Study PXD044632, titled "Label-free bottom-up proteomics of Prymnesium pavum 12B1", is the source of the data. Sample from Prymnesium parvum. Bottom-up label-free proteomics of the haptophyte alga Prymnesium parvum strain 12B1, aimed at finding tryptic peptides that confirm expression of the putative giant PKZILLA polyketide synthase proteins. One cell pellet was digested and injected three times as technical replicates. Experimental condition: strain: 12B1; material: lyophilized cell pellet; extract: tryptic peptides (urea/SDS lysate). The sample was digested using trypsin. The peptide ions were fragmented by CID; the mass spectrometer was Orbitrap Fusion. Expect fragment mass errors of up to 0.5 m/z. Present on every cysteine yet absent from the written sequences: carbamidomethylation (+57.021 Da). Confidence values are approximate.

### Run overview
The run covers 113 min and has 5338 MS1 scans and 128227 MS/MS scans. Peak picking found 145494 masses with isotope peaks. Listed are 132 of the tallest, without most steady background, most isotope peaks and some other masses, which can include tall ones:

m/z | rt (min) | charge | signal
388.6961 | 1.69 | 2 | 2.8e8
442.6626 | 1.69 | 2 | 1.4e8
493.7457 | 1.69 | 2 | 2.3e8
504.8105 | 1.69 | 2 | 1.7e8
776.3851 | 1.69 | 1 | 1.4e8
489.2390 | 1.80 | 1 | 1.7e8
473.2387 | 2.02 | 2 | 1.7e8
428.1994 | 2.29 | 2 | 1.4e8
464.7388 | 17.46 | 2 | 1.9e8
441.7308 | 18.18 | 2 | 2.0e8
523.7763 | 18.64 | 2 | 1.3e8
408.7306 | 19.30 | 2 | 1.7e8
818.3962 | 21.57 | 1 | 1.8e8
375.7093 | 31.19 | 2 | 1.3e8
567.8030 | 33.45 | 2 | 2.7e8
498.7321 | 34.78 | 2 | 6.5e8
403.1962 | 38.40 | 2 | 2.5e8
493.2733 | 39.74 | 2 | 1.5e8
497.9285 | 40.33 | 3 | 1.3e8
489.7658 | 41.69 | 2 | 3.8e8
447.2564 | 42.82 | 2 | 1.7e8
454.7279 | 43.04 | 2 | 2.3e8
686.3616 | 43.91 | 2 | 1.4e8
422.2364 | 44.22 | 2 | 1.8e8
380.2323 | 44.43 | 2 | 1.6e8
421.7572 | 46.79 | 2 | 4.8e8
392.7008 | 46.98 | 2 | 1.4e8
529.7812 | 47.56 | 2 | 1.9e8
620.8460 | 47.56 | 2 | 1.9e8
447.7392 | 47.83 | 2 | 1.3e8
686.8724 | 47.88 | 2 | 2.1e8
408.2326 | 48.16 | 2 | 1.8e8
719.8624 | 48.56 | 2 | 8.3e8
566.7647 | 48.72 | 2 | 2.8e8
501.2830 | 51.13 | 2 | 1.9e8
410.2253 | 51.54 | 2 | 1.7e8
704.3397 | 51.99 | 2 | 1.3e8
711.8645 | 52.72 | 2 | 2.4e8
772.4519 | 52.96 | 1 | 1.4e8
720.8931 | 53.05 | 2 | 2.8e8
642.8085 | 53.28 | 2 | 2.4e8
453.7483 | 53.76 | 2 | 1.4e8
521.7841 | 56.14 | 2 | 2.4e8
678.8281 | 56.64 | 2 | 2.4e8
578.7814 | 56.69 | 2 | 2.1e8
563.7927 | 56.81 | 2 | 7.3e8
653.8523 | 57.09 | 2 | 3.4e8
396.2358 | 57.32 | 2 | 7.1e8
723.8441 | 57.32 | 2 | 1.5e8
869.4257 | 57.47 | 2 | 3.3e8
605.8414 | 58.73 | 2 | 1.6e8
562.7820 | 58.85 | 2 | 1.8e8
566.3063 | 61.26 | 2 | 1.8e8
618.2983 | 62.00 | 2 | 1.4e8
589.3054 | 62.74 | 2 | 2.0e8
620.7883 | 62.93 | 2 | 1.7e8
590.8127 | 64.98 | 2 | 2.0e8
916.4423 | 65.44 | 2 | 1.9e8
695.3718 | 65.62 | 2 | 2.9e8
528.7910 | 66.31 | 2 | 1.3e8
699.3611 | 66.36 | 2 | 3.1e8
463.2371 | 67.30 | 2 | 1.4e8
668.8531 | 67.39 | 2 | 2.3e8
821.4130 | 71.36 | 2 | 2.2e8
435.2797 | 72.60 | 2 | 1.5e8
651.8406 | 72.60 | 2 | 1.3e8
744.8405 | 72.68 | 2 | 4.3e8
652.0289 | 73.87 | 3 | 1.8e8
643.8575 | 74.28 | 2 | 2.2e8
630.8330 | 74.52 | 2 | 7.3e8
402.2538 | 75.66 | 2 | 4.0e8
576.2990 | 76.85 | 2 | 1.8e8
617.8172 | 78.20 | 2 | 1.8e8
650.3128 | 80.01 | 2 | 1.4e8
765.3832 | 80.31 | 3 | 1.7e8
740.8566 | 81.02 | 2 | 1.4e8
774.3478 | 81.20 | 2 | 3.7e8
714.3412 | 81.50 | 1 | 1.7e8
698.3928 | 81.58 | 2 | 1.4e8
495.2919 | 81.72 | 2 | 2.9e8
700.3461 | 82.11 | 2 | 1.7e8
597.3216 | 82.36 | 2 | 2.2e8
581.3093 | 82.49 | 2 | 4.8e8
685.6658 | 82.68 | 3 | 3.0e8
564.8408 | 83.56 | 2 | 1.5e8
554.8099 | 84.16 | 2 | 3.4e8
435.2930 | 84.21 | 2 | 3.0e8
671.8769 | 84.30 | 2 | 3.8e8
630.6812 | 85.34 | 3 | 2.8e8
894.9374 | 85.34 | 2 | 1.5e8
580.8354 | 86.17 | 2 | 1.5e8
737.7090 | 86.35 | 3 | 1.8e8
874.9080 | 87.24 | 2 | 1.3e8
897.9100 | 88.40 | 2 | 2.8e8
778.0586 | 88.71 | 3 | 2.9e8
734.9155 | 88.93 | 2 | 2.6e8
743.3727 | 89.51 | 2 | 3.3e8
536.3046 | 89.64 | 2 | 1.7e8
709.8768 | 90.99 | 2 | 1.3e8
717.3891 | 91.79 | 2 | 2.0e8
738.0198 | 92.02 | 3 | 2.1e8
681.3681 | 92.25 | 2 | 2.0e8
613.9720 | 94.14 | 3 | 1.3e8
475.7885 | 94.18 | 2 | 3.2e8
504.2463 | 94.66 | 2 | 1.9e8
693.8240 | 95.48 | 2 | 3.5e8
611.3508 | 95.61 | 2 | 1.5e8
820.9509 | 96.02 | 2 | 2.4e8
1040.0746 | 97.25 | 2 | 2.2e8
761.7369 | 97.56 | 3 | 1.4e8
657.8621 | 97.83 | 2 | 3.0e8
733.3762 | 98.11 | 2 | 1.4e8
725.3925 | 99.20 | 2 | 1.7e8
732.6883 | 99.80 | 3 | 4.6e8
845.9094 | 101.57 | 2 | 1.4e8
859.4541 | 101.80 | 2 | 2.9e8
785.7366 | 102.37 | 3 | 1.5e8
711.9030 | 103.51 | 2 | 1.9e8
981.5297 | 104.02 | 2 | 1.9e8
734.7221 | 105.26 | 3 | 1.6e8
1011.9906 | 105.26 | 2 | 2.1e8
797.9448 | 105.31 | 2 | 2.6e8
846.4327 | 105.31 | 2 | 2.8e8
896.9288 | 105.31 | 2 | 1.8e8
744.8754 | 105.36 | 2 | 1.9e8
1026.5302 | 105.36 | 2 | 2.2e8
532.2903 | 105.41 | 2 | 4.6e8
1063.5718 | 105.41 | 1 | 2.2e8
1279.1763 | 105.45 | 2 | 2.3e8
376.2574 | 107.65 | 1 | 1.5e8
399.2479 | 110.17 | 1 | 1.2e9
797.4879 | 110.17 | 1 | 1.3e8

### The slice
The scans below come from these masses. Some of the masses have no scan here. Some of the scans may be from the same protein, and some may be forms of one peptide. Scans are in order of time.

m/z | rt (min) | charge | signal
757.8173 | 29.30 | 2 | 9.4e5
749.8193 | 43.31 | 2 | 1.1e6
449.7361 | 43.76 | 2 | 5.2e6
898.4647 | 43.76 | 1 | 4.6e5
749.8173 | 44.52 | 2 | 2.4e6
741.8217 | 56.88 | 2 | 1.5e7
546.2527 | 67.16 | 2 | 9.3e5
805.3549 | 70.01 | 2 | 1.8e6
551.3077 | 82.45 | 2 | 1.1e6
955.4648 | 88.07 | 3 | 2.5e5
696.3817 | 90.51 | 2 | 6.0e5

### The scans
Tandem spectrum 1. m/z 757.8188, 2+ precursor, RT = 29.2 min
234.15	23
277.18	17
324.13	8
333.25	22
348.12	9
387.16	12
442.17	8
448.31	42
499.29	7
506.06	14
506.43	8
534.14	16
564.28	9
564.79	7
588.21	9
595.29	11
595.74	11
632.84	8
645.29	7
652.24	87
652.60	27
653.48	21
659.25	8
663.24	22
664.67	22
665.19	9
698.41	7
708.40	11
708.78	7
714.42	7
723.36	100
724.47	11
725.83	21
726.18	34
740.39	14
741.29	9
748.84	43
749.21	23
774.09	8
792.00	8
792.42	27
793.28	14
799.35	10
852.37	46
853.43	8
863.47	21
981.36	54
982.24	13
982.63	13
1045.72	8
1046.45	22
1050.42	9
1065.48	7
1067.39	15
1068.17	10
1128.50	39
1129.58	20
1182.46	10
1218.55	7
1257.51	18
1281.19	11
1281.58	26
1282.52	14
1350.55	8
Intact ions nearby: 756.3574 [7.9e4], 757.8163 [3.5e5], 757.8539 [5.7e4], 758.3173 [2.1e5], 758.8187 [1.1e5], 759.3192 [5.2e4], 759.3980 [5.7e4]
Peak identities:
y2+ +SK: 234.15
y3+ +V: 333.25
y4+ +D: 448.31
y5+ +M(+15.99): 595.29
y6+ +G: 652.24
y7+ +A: 723.36
y8+ +E: 852.37
y9+ +E: 981.36
y10+ +M(+15.99): 1128.50
y10++: 564.79
y11+ +E: 1257.51
y13++ +SA: 708.40
b4+: 387.16
b5+ +M(+15.99): 534.14
b6+ +E: 663.24
b7+ +E: 792.42
b8+ +A: 863.47
b10+ +GM(+15.99): 1067.39
b11+ +D: 1182.46
b12+ +V: 1281.58
b6-H2O+: 645.29
b13-H2O+: 1350.55
a5+: 506.43
precursor-H2O++: 748.84
y7+ M+1: 724.47
b7+ M+1: 793.28
y8+ M+1: 853.43
y9+ M+1: 982.24
y10+ M+1: 1129.58
b12+ M+1: 1282.52
Candidate: VSAEM(+15.99)EEAGM(+15.99)DVSK (near certain, 99%)
Source protein: Ammonium transporter (AB1Y20_005113, A0AB34J2F3)

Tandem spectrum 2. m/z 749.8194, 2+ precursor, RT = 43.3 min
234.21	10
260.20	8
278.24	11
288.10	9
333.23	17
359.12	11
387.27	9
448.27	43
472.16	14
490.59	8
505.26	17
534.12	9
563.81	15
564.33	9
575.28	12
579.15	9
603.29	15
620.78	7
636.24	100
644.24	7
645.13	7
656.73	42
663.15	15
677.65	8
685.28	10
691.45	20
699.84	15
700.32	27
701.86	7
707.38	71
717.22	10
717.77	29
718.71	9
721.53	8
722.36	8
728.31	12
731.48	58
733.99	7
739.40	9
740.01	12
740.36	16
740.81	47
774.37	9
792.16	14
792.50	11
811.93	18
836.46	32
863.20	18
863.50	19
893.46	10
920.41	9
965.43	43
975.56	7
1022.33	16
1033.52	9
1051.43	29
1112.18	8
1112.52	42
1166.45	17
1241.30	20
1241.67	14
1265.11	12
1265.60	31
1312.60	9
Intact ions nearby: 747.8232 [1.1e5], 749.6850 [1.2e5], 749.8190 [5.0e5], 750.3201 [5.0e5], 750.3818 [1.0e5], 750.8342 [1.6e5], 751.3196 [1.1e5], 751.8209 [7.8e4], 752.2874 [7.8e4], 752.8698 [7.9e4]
Compared with scan 1, the neutral mass is about 16.00 Da lighter. The peaks in common include that scan's b4+, b5+, b6+, b8+, y2+, y3+ and y4+. Moved by the same mass: that scan's b10+ to 1051.43, b11+ to 1166.45, b12+ to 1265.60, y5+ to 579.15, y6+ to 636.24.
Peak identities:
y2+ +SK: 234.21
y3+ +V: 333.23
y4+ +D: 448.27
y5+ +M: 579.15
y6+ +G: 636.24
y7+ +A: 707.38
y8+ +E: 836.46
y9+ +E: 965.43
y10+ +M(+15.99): 1112.52
y11+ +E: 1241.67
y12+ +A: 1312.60
y12++: 656.73
y13++ +S: 700.32
b4+: 387.27
b5+ +M(+15.99): 534.12
b6+ +E: 663.15
b8+ +EA: 863.50
b9+ +G: 920.41
b10+ +M: 1051.43
b11+ +D: 1166.45
b12+ +V: 1265.60
b7-H2O+: 774.37
a4+: 359.12
precursor-H2O++: 740.81
Candidate: VSAEM(+15.99)EEAGMDVSK (near certain, 99%)
Source protein: Ammonium transporter (AB1Y20_005113, A0AB34J2F3)

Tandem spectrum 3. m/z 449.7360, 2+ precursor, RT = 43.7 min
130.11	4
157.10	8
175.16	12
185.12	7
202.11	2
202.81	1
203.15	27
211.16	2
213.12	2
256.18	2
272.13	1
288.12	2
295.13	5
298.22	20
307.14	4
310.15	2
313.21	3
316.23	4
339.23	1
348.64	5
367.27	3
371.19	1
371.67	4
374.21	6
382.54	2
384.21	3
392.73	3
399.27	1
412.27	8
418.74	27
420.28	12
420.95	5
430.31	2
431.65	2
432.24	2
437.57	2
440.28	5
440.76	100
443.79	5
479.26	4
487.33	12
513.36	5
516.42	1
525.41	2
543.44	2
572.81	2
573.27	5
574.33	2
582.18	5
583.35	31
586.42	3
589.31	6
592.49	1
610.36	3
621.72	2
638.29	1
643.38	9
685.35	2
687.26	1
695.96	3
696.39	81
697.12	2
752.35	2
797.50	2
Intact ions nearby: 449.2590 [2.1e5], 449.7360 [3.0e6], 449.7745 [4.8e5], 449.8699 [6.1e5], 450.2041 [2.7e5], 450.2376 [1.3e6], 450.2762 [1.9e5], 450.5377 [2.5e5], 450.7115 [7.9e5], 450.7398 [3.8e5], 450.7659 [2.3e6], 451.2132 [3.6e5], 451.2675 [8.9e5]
Peak identities:
y2+ +CK: 307.14
y3+ +I: 420.28
y4+ +Y: 583.35
y5+ +L: 696.39
y6+ +T: 797.50
b2+ +TT: 203.15
b3+ +L: 316.23
b4+ +Y: 479.26
y1-NH3+: 130.11
b2-H2O+: 185.12
b3-H2O+: 298.22
a2+: 175.16
precursor-H2O++: 440.76
Candidate: TTLYICK (near certain, 99%)
Source protein: Ammonium transporter (AB1Y20_005113, A0AB34J2F3)

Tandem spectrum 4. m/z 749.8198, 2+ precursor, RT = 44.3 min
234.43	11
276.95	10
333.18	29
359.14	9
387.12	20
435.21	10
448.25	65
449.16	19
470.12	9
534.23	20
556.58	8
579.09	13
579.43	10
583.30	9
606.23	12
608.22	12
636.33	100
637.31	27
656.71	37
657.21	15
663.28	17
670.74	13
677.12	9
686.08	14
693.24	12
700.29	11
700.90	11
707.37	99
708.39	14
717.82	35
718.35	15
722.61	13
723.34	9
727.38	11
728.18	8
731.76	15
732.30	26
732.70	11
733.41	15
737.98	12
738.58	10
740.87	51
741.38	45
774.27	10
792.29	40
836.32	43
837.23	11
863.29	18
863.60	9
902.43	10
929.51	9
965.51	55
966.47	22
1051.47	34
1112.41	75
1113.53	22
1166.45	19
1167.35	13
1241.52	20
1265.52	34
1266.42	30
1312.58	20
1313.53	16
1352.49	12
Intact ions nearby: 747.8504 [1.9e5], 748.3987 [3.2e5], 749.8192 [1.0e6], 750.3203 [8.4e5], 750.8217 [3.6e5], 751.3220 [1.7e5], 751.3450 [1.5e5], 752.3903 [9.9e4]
The same precursor as scan 2. The peaks in common include scan 2's y7+, y8+, y9+, y10+, y11+, y12+, y12++ and y13++.
Peak identities:
y3+ +VSK: 333.18
y4+ +D: 448.25
y5+ +M: 579.43
y6+ +G: 636.33
y7+ +A: 707.37
y8+ +E: 836.32
y9+ +E: 965.51
y10+ +M(+15.99): 1112.41
y11+ +E: 1241.52
y12+ +A: 1312.58
y12++: 656.71
y13++ +S: 700.29
b4+: 387.12
b5+ +M(+15.99): 534.23
b6+ +E: 663.28
b7+ +E: 792.29
b8+ +A: 863.29
b10+ +GM: 1051.47
b11+ +D: 1166.45
b12+ +V: 1265.52
b13+ +S: 1352.49
b7-H2O+: 774.27
b9-H2O+: 902.43
a4+: 359.14
precursor-H2O++: 740.87
y4+ M+1: 449.16
y6+ M+1: 637.31
y7+ M+1: 708.39
y8+ M+1: 837.23
y9+ M+1: 966.47
y10+ M+1: 1113.53
b11+ M+1: 1167.35
b12+ M+1: 1266.42
y12+ M+1: 1313.53
Candidate: VSAEM(+15.99)EEAGMDVSK (near certain, 99%)
Source protein: Ammonium transporter (AB1Y20_005113, A0AB34J2F3)

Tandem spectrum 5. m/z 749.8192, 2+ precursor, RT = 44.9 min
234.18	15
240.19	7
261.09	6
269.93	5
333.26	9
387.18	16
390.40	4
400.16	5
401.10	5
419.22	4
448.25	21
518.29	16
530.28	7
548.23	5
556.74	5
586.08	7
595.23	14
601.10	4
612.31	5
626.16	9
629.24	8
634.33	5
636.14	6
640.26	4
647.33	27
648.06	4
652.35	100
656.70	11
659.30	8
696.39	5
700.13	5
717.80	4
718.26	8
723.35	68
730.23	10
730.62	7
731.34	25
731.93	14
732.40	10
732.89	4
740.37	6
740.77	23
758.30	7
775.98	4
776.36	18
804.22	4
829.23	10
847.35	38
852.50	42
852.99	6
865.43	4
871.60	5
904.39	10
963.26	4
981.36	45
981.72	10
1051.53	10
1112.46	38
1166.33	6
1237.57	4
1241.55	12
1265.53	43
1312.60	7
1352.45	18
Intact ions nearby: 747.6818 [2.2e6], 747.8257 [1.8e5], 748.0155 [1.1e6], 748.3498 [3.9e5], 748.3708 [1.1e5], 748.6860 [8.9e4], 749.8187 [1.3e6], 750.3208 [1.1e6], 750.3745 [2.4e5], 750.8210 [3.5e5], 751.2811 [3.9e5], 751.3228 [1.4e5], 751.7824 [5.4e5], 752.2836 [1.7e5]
The same precursor as scan 2, but 2 min later. A modification may sit on another residue here, which would move the fragments between the two sites. Recurring here: that scan's b12+, y2+, y3+, y4+, y10+, y11+, y12+ and y12++.
Peak identities:
y2+ +SK: 234.18
y3+ +V: 333.26
y4+ +D: 448.25
y5+ +M(+15.99): 595.23
y6+ +G: 652.35
y7+ +A: 723.35
y8+ +E: 852.50
y9+ +E: 981.36
y10+ +M: 1112.46
y10++: 556.74
y11+ +E: 1241.55
y12+ +A: 1312.60
y12++: 656.70
b4+: 387.18
b5+ +M: 518.29
b6+ +E: 647.33
b7+ +E: 776.36
b8+ +A: 847.35
b9+ +G: 904.39
b10+ +M(+15.99): 1051.53
b11+ +D: 1166.33
b12+ +V: 1265.53
b13+ +S: 1352.45
y6-H2O+: 634.33
y11-H2O++: 612.31
b3-H2O+: 240.19
b6-H2O+: 629.24
b7-H2O+: 758.30
a12+: 1237.57
precursor-H2O++: 740.77
Candidate: VSAEMEEAGM(+15.99)DVSK (near certain, 99%)
Source protein: Ammonium transporter (AB1Y20_005113, A0AB34J2F3)

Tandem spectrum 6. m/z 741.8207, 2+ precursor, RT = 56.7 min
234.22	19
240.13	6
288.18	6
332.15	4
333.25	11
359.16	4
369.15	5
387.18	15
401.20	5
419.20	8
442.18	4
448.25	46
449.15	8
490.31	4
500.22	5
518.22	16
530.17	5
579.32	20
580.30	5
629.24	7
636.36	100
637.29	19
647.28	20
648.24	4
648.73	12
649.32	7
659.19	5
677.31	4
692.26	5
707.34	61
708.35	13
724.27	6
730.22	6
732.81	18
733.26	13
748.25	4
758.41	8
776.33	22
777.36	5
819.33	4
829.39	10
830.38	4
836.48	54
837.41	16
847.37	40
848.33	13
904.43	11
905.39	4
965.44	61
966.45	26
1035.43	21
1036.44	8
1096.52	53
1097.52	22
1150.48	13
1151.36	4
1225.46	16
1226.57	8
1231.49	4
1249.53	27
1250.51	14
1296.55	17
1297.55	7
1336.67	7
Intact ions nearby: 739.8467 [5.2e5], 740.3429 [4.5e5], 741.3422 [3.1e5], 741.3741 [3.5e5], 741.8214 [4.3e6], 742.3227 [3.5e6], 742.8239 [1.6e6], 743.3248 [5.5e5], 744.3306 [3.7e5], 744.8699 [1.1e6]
Compared with scan 5, the neutral mass is about 16.00 Da lighter. The peaks in common include scan 5's b5+, b6+, b7+, b8+, b9+, y2+, y3+ and y4+. Shifted by that mass: that scan's b10+ to 1035.43, b11+ to 1150.48, b12+ to 1249.53, b13+ to 1336.67, y5+ to 579.32.
Peak identities:
y2+ +SK: 234.22
y3+ +V: 333.25
y4+ +D: 448.25
y5+ +M: 579.32
y6+ +G: 636.36
y7+ +A: 707.34
y8+ +E: 836.48
y9+ +E: 965.44
y10+ +M: 1096.52
y11+ +E: 1225.46
y12+ +A: 1296.55
y12++: 648.73
y13++ +S: 692.26
b4+: 387.18
b5+ +M: 518.22
b6+ +E: 647.28
b7+ +E: 776.33
b8+ +A: 847.37
b9+ +G: 904.43
b10+ +M: 1035.43
b11+ +D: 1150.48
b12+ +V: 1249.53
b13+ +S: 1336.67
b3-H2O+: 240.13
b4-H2O+: 369.15
b5-H2O+: 500.22
b6-H2O+: 629.24
b7-H2O+: 758.41
b8-H2O+: 829.39
b12-H2O+: 1231.49
a4+: 359.16
a5+: 490.31
a7+: 748.25
precursor-H2O++: 732.81
y4+ M+1: 449.15
y5+ M+1: 580.30
y6+ M+1: 637.29
b6+ M+1: 648.24
y7+ M+1: 708.35
b7+ M+1: 777.36
y8+ M+1: 837.41
b8+ M+1: 848.33
b9+ M+1: 905.39
y9+ M+1: 966.45
b10+ M+1: 1036.44
y10+ M+1: 1097.52
b11+ M+1: 1151.36
y11+ M+1: 1226.57
b12+ M+1: 1250.51
y12+ M+1: 1297.55
Candidate: VSAEMEEAGMDVSK (near certain, 99%)
Source protein: Ammonium transporter (AB1Y20_005113, A0AB34J2F3)

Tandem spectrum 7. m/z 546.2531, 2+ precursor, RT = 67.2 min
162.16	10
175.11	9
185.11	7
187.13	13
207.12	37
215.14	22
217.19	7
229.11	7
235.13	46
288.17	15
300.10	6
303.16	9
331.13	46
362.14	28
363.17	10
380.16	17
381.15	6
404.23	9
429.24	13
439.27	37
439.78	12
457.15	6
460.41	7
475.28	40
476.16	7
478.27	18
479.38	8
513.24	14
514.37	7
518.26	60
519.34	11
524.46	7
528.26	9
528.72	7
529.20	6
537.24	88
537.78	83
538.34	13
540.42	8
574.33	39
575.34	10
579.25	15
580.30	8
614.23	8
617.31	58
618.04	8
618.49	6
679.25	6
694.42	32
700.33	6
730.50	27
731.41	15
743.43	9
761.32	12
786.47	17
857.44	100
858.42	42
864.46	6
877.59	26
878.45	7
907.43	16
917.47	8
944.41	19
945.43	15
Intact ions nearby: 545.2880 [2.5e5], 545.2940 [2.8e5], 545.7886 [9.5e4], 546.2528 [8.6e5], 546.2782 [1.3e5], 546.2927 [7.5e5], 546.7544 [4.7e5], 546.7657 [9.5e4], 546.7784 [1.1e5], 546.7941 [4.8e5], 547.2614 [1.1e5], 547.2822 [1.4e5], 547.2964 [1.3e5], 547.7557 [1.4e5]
Peak identities:
y3+ +PSK: 331.13
y4+ +F: 478.27
y5+ +T: 579.25
y6+ +D: 694.42
y7+ +Y: 857.44
y7++: 429.24
y8+ +S: 944.41
b2+ +FS: 235.13
b4+ +YD: 513.24
b5+ +T: 614.23
b6+ +F: 761.32
y4-H2O+: 460.41
b3-H2O+: 380.16
a2+: 207.12
a8+: 917.47
precursor-H2O++: 537.24
y4+ M+1: 479.38
Candidate: FSYDTFPSK (near certain, 99%)
Source protein: Distal membrane arm assembly complex 2-like protein (AB1Y20_011925, A0AB34IN16)

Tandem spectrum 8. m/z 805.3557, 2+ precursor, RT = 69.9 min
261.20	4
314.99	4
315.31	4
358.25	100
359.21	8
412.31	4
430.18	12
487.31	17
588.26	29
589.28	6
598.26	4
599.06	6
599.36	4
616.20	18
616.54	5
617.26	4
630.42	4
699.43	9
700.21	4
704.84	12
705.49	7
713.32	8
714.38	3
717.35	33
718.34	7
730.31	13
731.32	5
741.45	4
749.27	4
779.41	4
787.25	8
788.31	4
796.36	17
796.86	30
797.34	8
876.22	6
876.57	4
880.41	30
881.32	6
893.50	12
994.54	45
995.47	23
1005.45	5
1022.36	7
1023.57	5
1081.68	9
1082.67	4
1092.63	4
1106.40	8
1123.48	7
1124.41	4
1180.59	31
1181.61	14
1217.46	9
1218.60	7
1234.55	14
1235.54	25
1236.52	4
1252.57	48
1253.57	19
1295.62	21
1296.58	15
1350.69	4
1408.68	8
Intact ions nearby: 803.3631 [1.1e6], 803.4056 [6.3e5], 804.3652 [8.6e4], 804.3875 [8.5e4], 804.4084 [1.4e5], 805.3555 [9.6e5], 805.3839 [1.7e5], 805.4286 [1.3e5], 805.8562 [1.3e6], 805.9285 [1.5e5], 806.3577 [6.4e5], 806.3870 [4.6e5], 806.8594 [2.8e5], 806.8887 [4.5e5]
Peak identities:
y3+ +GGK: 261.20
y4+ +P: 358.25
y5+ +E: 487.31
y6+ +T: 588.26
y7+ +E: 717.35
y8+ +Y: 880.41
y9+ +N: 994.54
y10+ +W: 1180.59
y11+ +D: 1295.62
y12+ +L: 1408.68
y12++: 704.84
b3+ +SNL: 315.31
b4+ +D: 430.18
b5+ +W: 616.20
b6+ +N: 730.31
b7+ +Y: 893.50
b8+ +E: 1022.36
b9+ +T: 1123.48
b10+ +E: 1252.57
y7-H2O+: 699.43
b4-H2O+: 412.31
b5-H2O+: 598.26
b5-NH3+: 599.36
b6-NH3+: 713.32
b8-NH3+: 1005.45
b9-NH3+: 1106.40
b10-H2O+: 1234.55
b10-NH3+: 1235.54
precursor-H2O++: 796.36
y6+ M+1: 589.28
b6-NH3+ M+1: 714.38
y7+ M+1: 718.34
b6+ M+1: 731.32
y8+ M+1: 881.32
y9+ M+1: 995.47
b9+ M+1: 1124.41
y10+ M+1: 1181.61
b10-NH3+ M+1: 1236.52
b10+ M+1: 1253.57
y11+ M+1: 1296.58
Candidate: SNLDWNYETEPGGK (near certain, 99%)
Source protein: Glucose-methanol-choline oxidoreductase N-terminal domain-containing protein (AB1Y20_016474, A0AB34IGA6)

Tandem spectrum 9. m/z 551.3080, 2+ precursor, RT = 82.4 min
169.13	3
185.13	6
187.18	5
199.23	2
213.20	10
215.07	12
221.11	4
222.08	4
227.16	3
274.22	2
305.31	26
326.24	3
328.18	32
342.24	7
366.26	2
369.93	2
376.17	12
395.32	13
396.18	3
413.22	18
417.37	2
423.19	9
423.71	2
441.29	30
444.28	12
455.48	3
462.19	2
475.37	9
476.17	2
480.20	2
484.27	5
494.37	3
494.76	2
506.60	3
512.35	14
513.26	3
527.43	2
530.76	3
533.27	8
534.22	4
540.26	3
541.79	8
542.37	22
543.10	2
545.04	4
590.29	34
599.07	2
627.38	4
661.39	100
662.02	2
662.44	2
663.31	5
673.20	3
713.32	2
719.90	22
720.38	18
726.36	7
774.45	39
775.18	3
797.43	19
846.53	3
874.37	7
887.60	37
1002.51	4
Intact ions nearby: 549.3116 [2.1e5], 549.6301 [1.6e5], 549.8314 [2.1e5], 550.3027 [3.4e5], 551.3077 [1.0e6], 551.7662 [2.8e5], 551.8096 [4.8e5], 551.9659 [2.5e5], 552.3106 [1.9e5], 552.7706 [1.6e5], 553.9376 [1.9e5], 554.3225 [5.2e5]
Peak identities:
y3+ +SAK: 305.31
y4+ +A: 376.17
y5+ +V: 475.37
y6+ +D: 590.29
y7+ +A: 661.39
y8+ +L: 774.45
y9+ +L: 887.60
y9++: 444.28
y10+ +D: 1002.51
b2+ +VD: 215.07
b3+ +L: 328.18
b4+ +L: 441.29
b5+ +A: 512.35
b6+ +D: 627.38
b7+ +V: 726.36
b8+ +A: 797.43
b4-H2O+: 423.19
b5-H2O+: 494.37
a2+: 187.18
a4+: 413.22
precursor-H2O++: 542.37
y5+ M+1: 476.17
b5+ M+1: 513.26
Candidate: VDLLADVASAK (near certain, 99%)
Source protein: SRP54-type proteins GTP-binding domain-containing protein (AB1Y20_015725, A0AB34K194)

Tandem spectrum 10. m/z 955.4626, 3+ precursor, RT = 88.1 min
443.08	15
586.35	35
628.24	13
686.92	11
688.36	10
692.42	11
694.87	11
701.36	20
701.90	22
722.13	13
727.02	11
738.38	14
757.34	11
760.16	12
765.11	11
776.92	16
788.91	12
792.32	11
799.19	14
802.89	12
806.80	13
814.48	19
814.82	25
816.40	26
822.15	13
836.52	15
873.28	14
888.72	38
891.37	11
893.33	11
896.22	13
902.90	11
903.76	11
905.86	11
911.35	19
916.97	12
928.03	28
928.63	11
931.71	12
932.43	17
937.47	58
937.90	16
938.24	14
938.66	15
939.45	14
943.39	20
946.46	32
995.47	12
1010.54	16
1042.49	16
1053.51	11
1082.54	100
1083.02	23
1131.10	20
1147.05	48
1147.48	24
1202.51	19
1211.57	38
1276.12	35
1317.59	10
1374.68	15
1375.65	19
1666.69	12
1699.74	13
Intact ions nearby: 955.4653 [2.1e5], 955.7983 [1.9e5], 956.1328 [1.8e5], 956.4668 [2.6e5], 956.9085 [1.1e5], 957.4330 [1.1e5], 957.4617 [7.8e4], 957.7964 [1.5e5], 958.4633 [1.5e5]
Peak identities:
y6+: 586.35
y7+ +D: 701.36
y8+ +D: 816.40
y13++: 701.90
y15++ +SD: 802.89
y17++ +HL: 928.03
y21++: 1147.05
y21+++: 765.11
y22++ +E: 1211.57
y23++ +E: 1276.12
y24+++ +L: 888.72
b4+: 443.08
b9+: 1010.54
b16++: 916.97
b24++: 1317.59
b20-H2O++: 1131.10
y20+++ or b19+++: 722.13
y20++ or b19++: 1082.54
Candidate: EALEEEPVLHLSDRDVTDDDAVALGR (near certain, 99%)
Source protein: Distal membrane arm assembly complex 2-like protein (AB1Y20_011925, A0AB34IN16)

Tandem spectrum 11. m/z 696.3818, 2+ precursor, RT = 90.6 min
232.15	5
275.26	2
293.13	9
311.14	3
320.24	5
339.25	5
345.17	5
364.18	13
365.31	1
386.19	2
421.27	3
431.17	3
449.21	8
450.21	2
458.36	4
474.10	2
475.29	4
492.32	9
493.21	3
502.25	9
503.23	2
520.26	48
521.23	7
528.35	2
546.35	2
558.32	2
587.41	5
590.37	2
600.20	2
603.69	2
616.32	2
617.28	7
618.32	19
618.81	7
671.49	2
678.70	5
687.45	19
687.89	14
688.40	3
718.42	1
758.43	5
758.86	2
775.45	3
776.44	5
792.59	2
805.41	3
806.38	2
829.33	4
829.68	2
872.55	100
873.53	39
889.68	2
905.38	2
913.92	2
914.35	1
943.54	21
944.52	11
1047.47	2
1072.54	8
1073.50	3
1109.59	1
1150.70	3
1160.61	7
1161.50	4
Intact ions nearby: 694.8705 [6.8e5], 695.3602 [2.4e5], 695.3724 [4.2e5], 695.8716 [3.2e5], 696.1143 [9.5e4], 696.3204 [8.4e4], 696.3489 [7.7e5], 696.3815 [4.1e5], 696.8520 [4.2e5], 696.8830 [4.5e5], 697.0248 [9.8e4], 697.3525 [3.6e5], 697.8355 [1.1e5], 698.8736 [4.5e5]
Peak identities:
y5+: 558.32
y6+ +L: 671.49
y7+ +S: 758.43
y11+: 1150.70
b3-H2O+: 311.14
b6-NH3+: 617.28
precursor-H2O++: 687.45
Candidate: QLSSFASLNGIVR (very likely, 90%)
Source protein: SRP54-type proteins GTP-binding domain-containing protein (AB1Y20_015725, A0AB34K194)

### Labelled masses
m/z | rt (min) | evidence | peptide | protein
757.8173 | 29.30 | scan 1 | VSAEM(+15.99)EEAGM(+15.99)DVSK | Ammonium transporter (A0AB34J2F3)
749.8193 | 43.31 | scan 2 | VSAEM(+15.99)EEAGMDVSK | Ammonium transporter (A0AB34J2F3)
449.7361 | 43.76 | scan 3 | TTLYICK | Ammonium transporter (A0AB34J2F3)
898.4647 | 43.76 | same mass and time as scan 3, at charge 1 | TTLYICK | Ammonium transporter (A0AB34J2F3)
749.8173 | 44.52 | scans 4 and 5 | VSAEM(+15.99)EEAGMDVSK | Ammonium transporter (A0AB34J2F3)
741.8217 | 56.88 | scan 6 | VSAEMEEAGMDVSK | Ammonium transporter (A0AB34J2F3)
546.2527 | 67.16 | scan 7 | FSYDTFPSK | Distal membrane arm assembly complex 2-like protein (A0AB34IN16)
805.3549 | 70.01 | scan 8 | SNLDWNYETEPGGK | Glucose-methanol-choline oxidoreductase N-terminal domain-containing protein (A0AB34IGA6)
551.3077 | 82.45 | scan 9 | VDLLADVASAK | SRP54-type proteins GTP-binding domain-containing protein (A0AB34K194)
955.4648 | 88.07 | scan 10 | EALEEEPVLHLSDRDVTDDDAVALGR | Distal membrane arm assembly complex 2-like protein (A0AB34IN16)
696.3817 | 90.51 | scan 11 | QLSSFASLNGIVR | SRP54-type proteins GTP-binding domain-containing protein (A0AB34K194)

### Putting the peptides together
- Scans 1, 2, 3, 4, 5 and 6: 2 peptides of Ammonium transporter (AB1Y20_005113, A0AB34J2F3). These scans cover residues 348-354 and 430-443 of its 450 residues.
- Scans 7 and 10: 2 peptides of Distal membrane arm assembly complex 2-like protein (AB1Y20_011925, A0AB34IN16). These scans cover residues 19-27 and 41-66 of its 267 residues.
- Scans 9 and 11: 2 peptides of SRP54-type proteins GTP-binding domain-containing protein (AB1Y20_015725, A0AB34K194). These scans cover residues 351-363 and 380-390 of its 601 residues.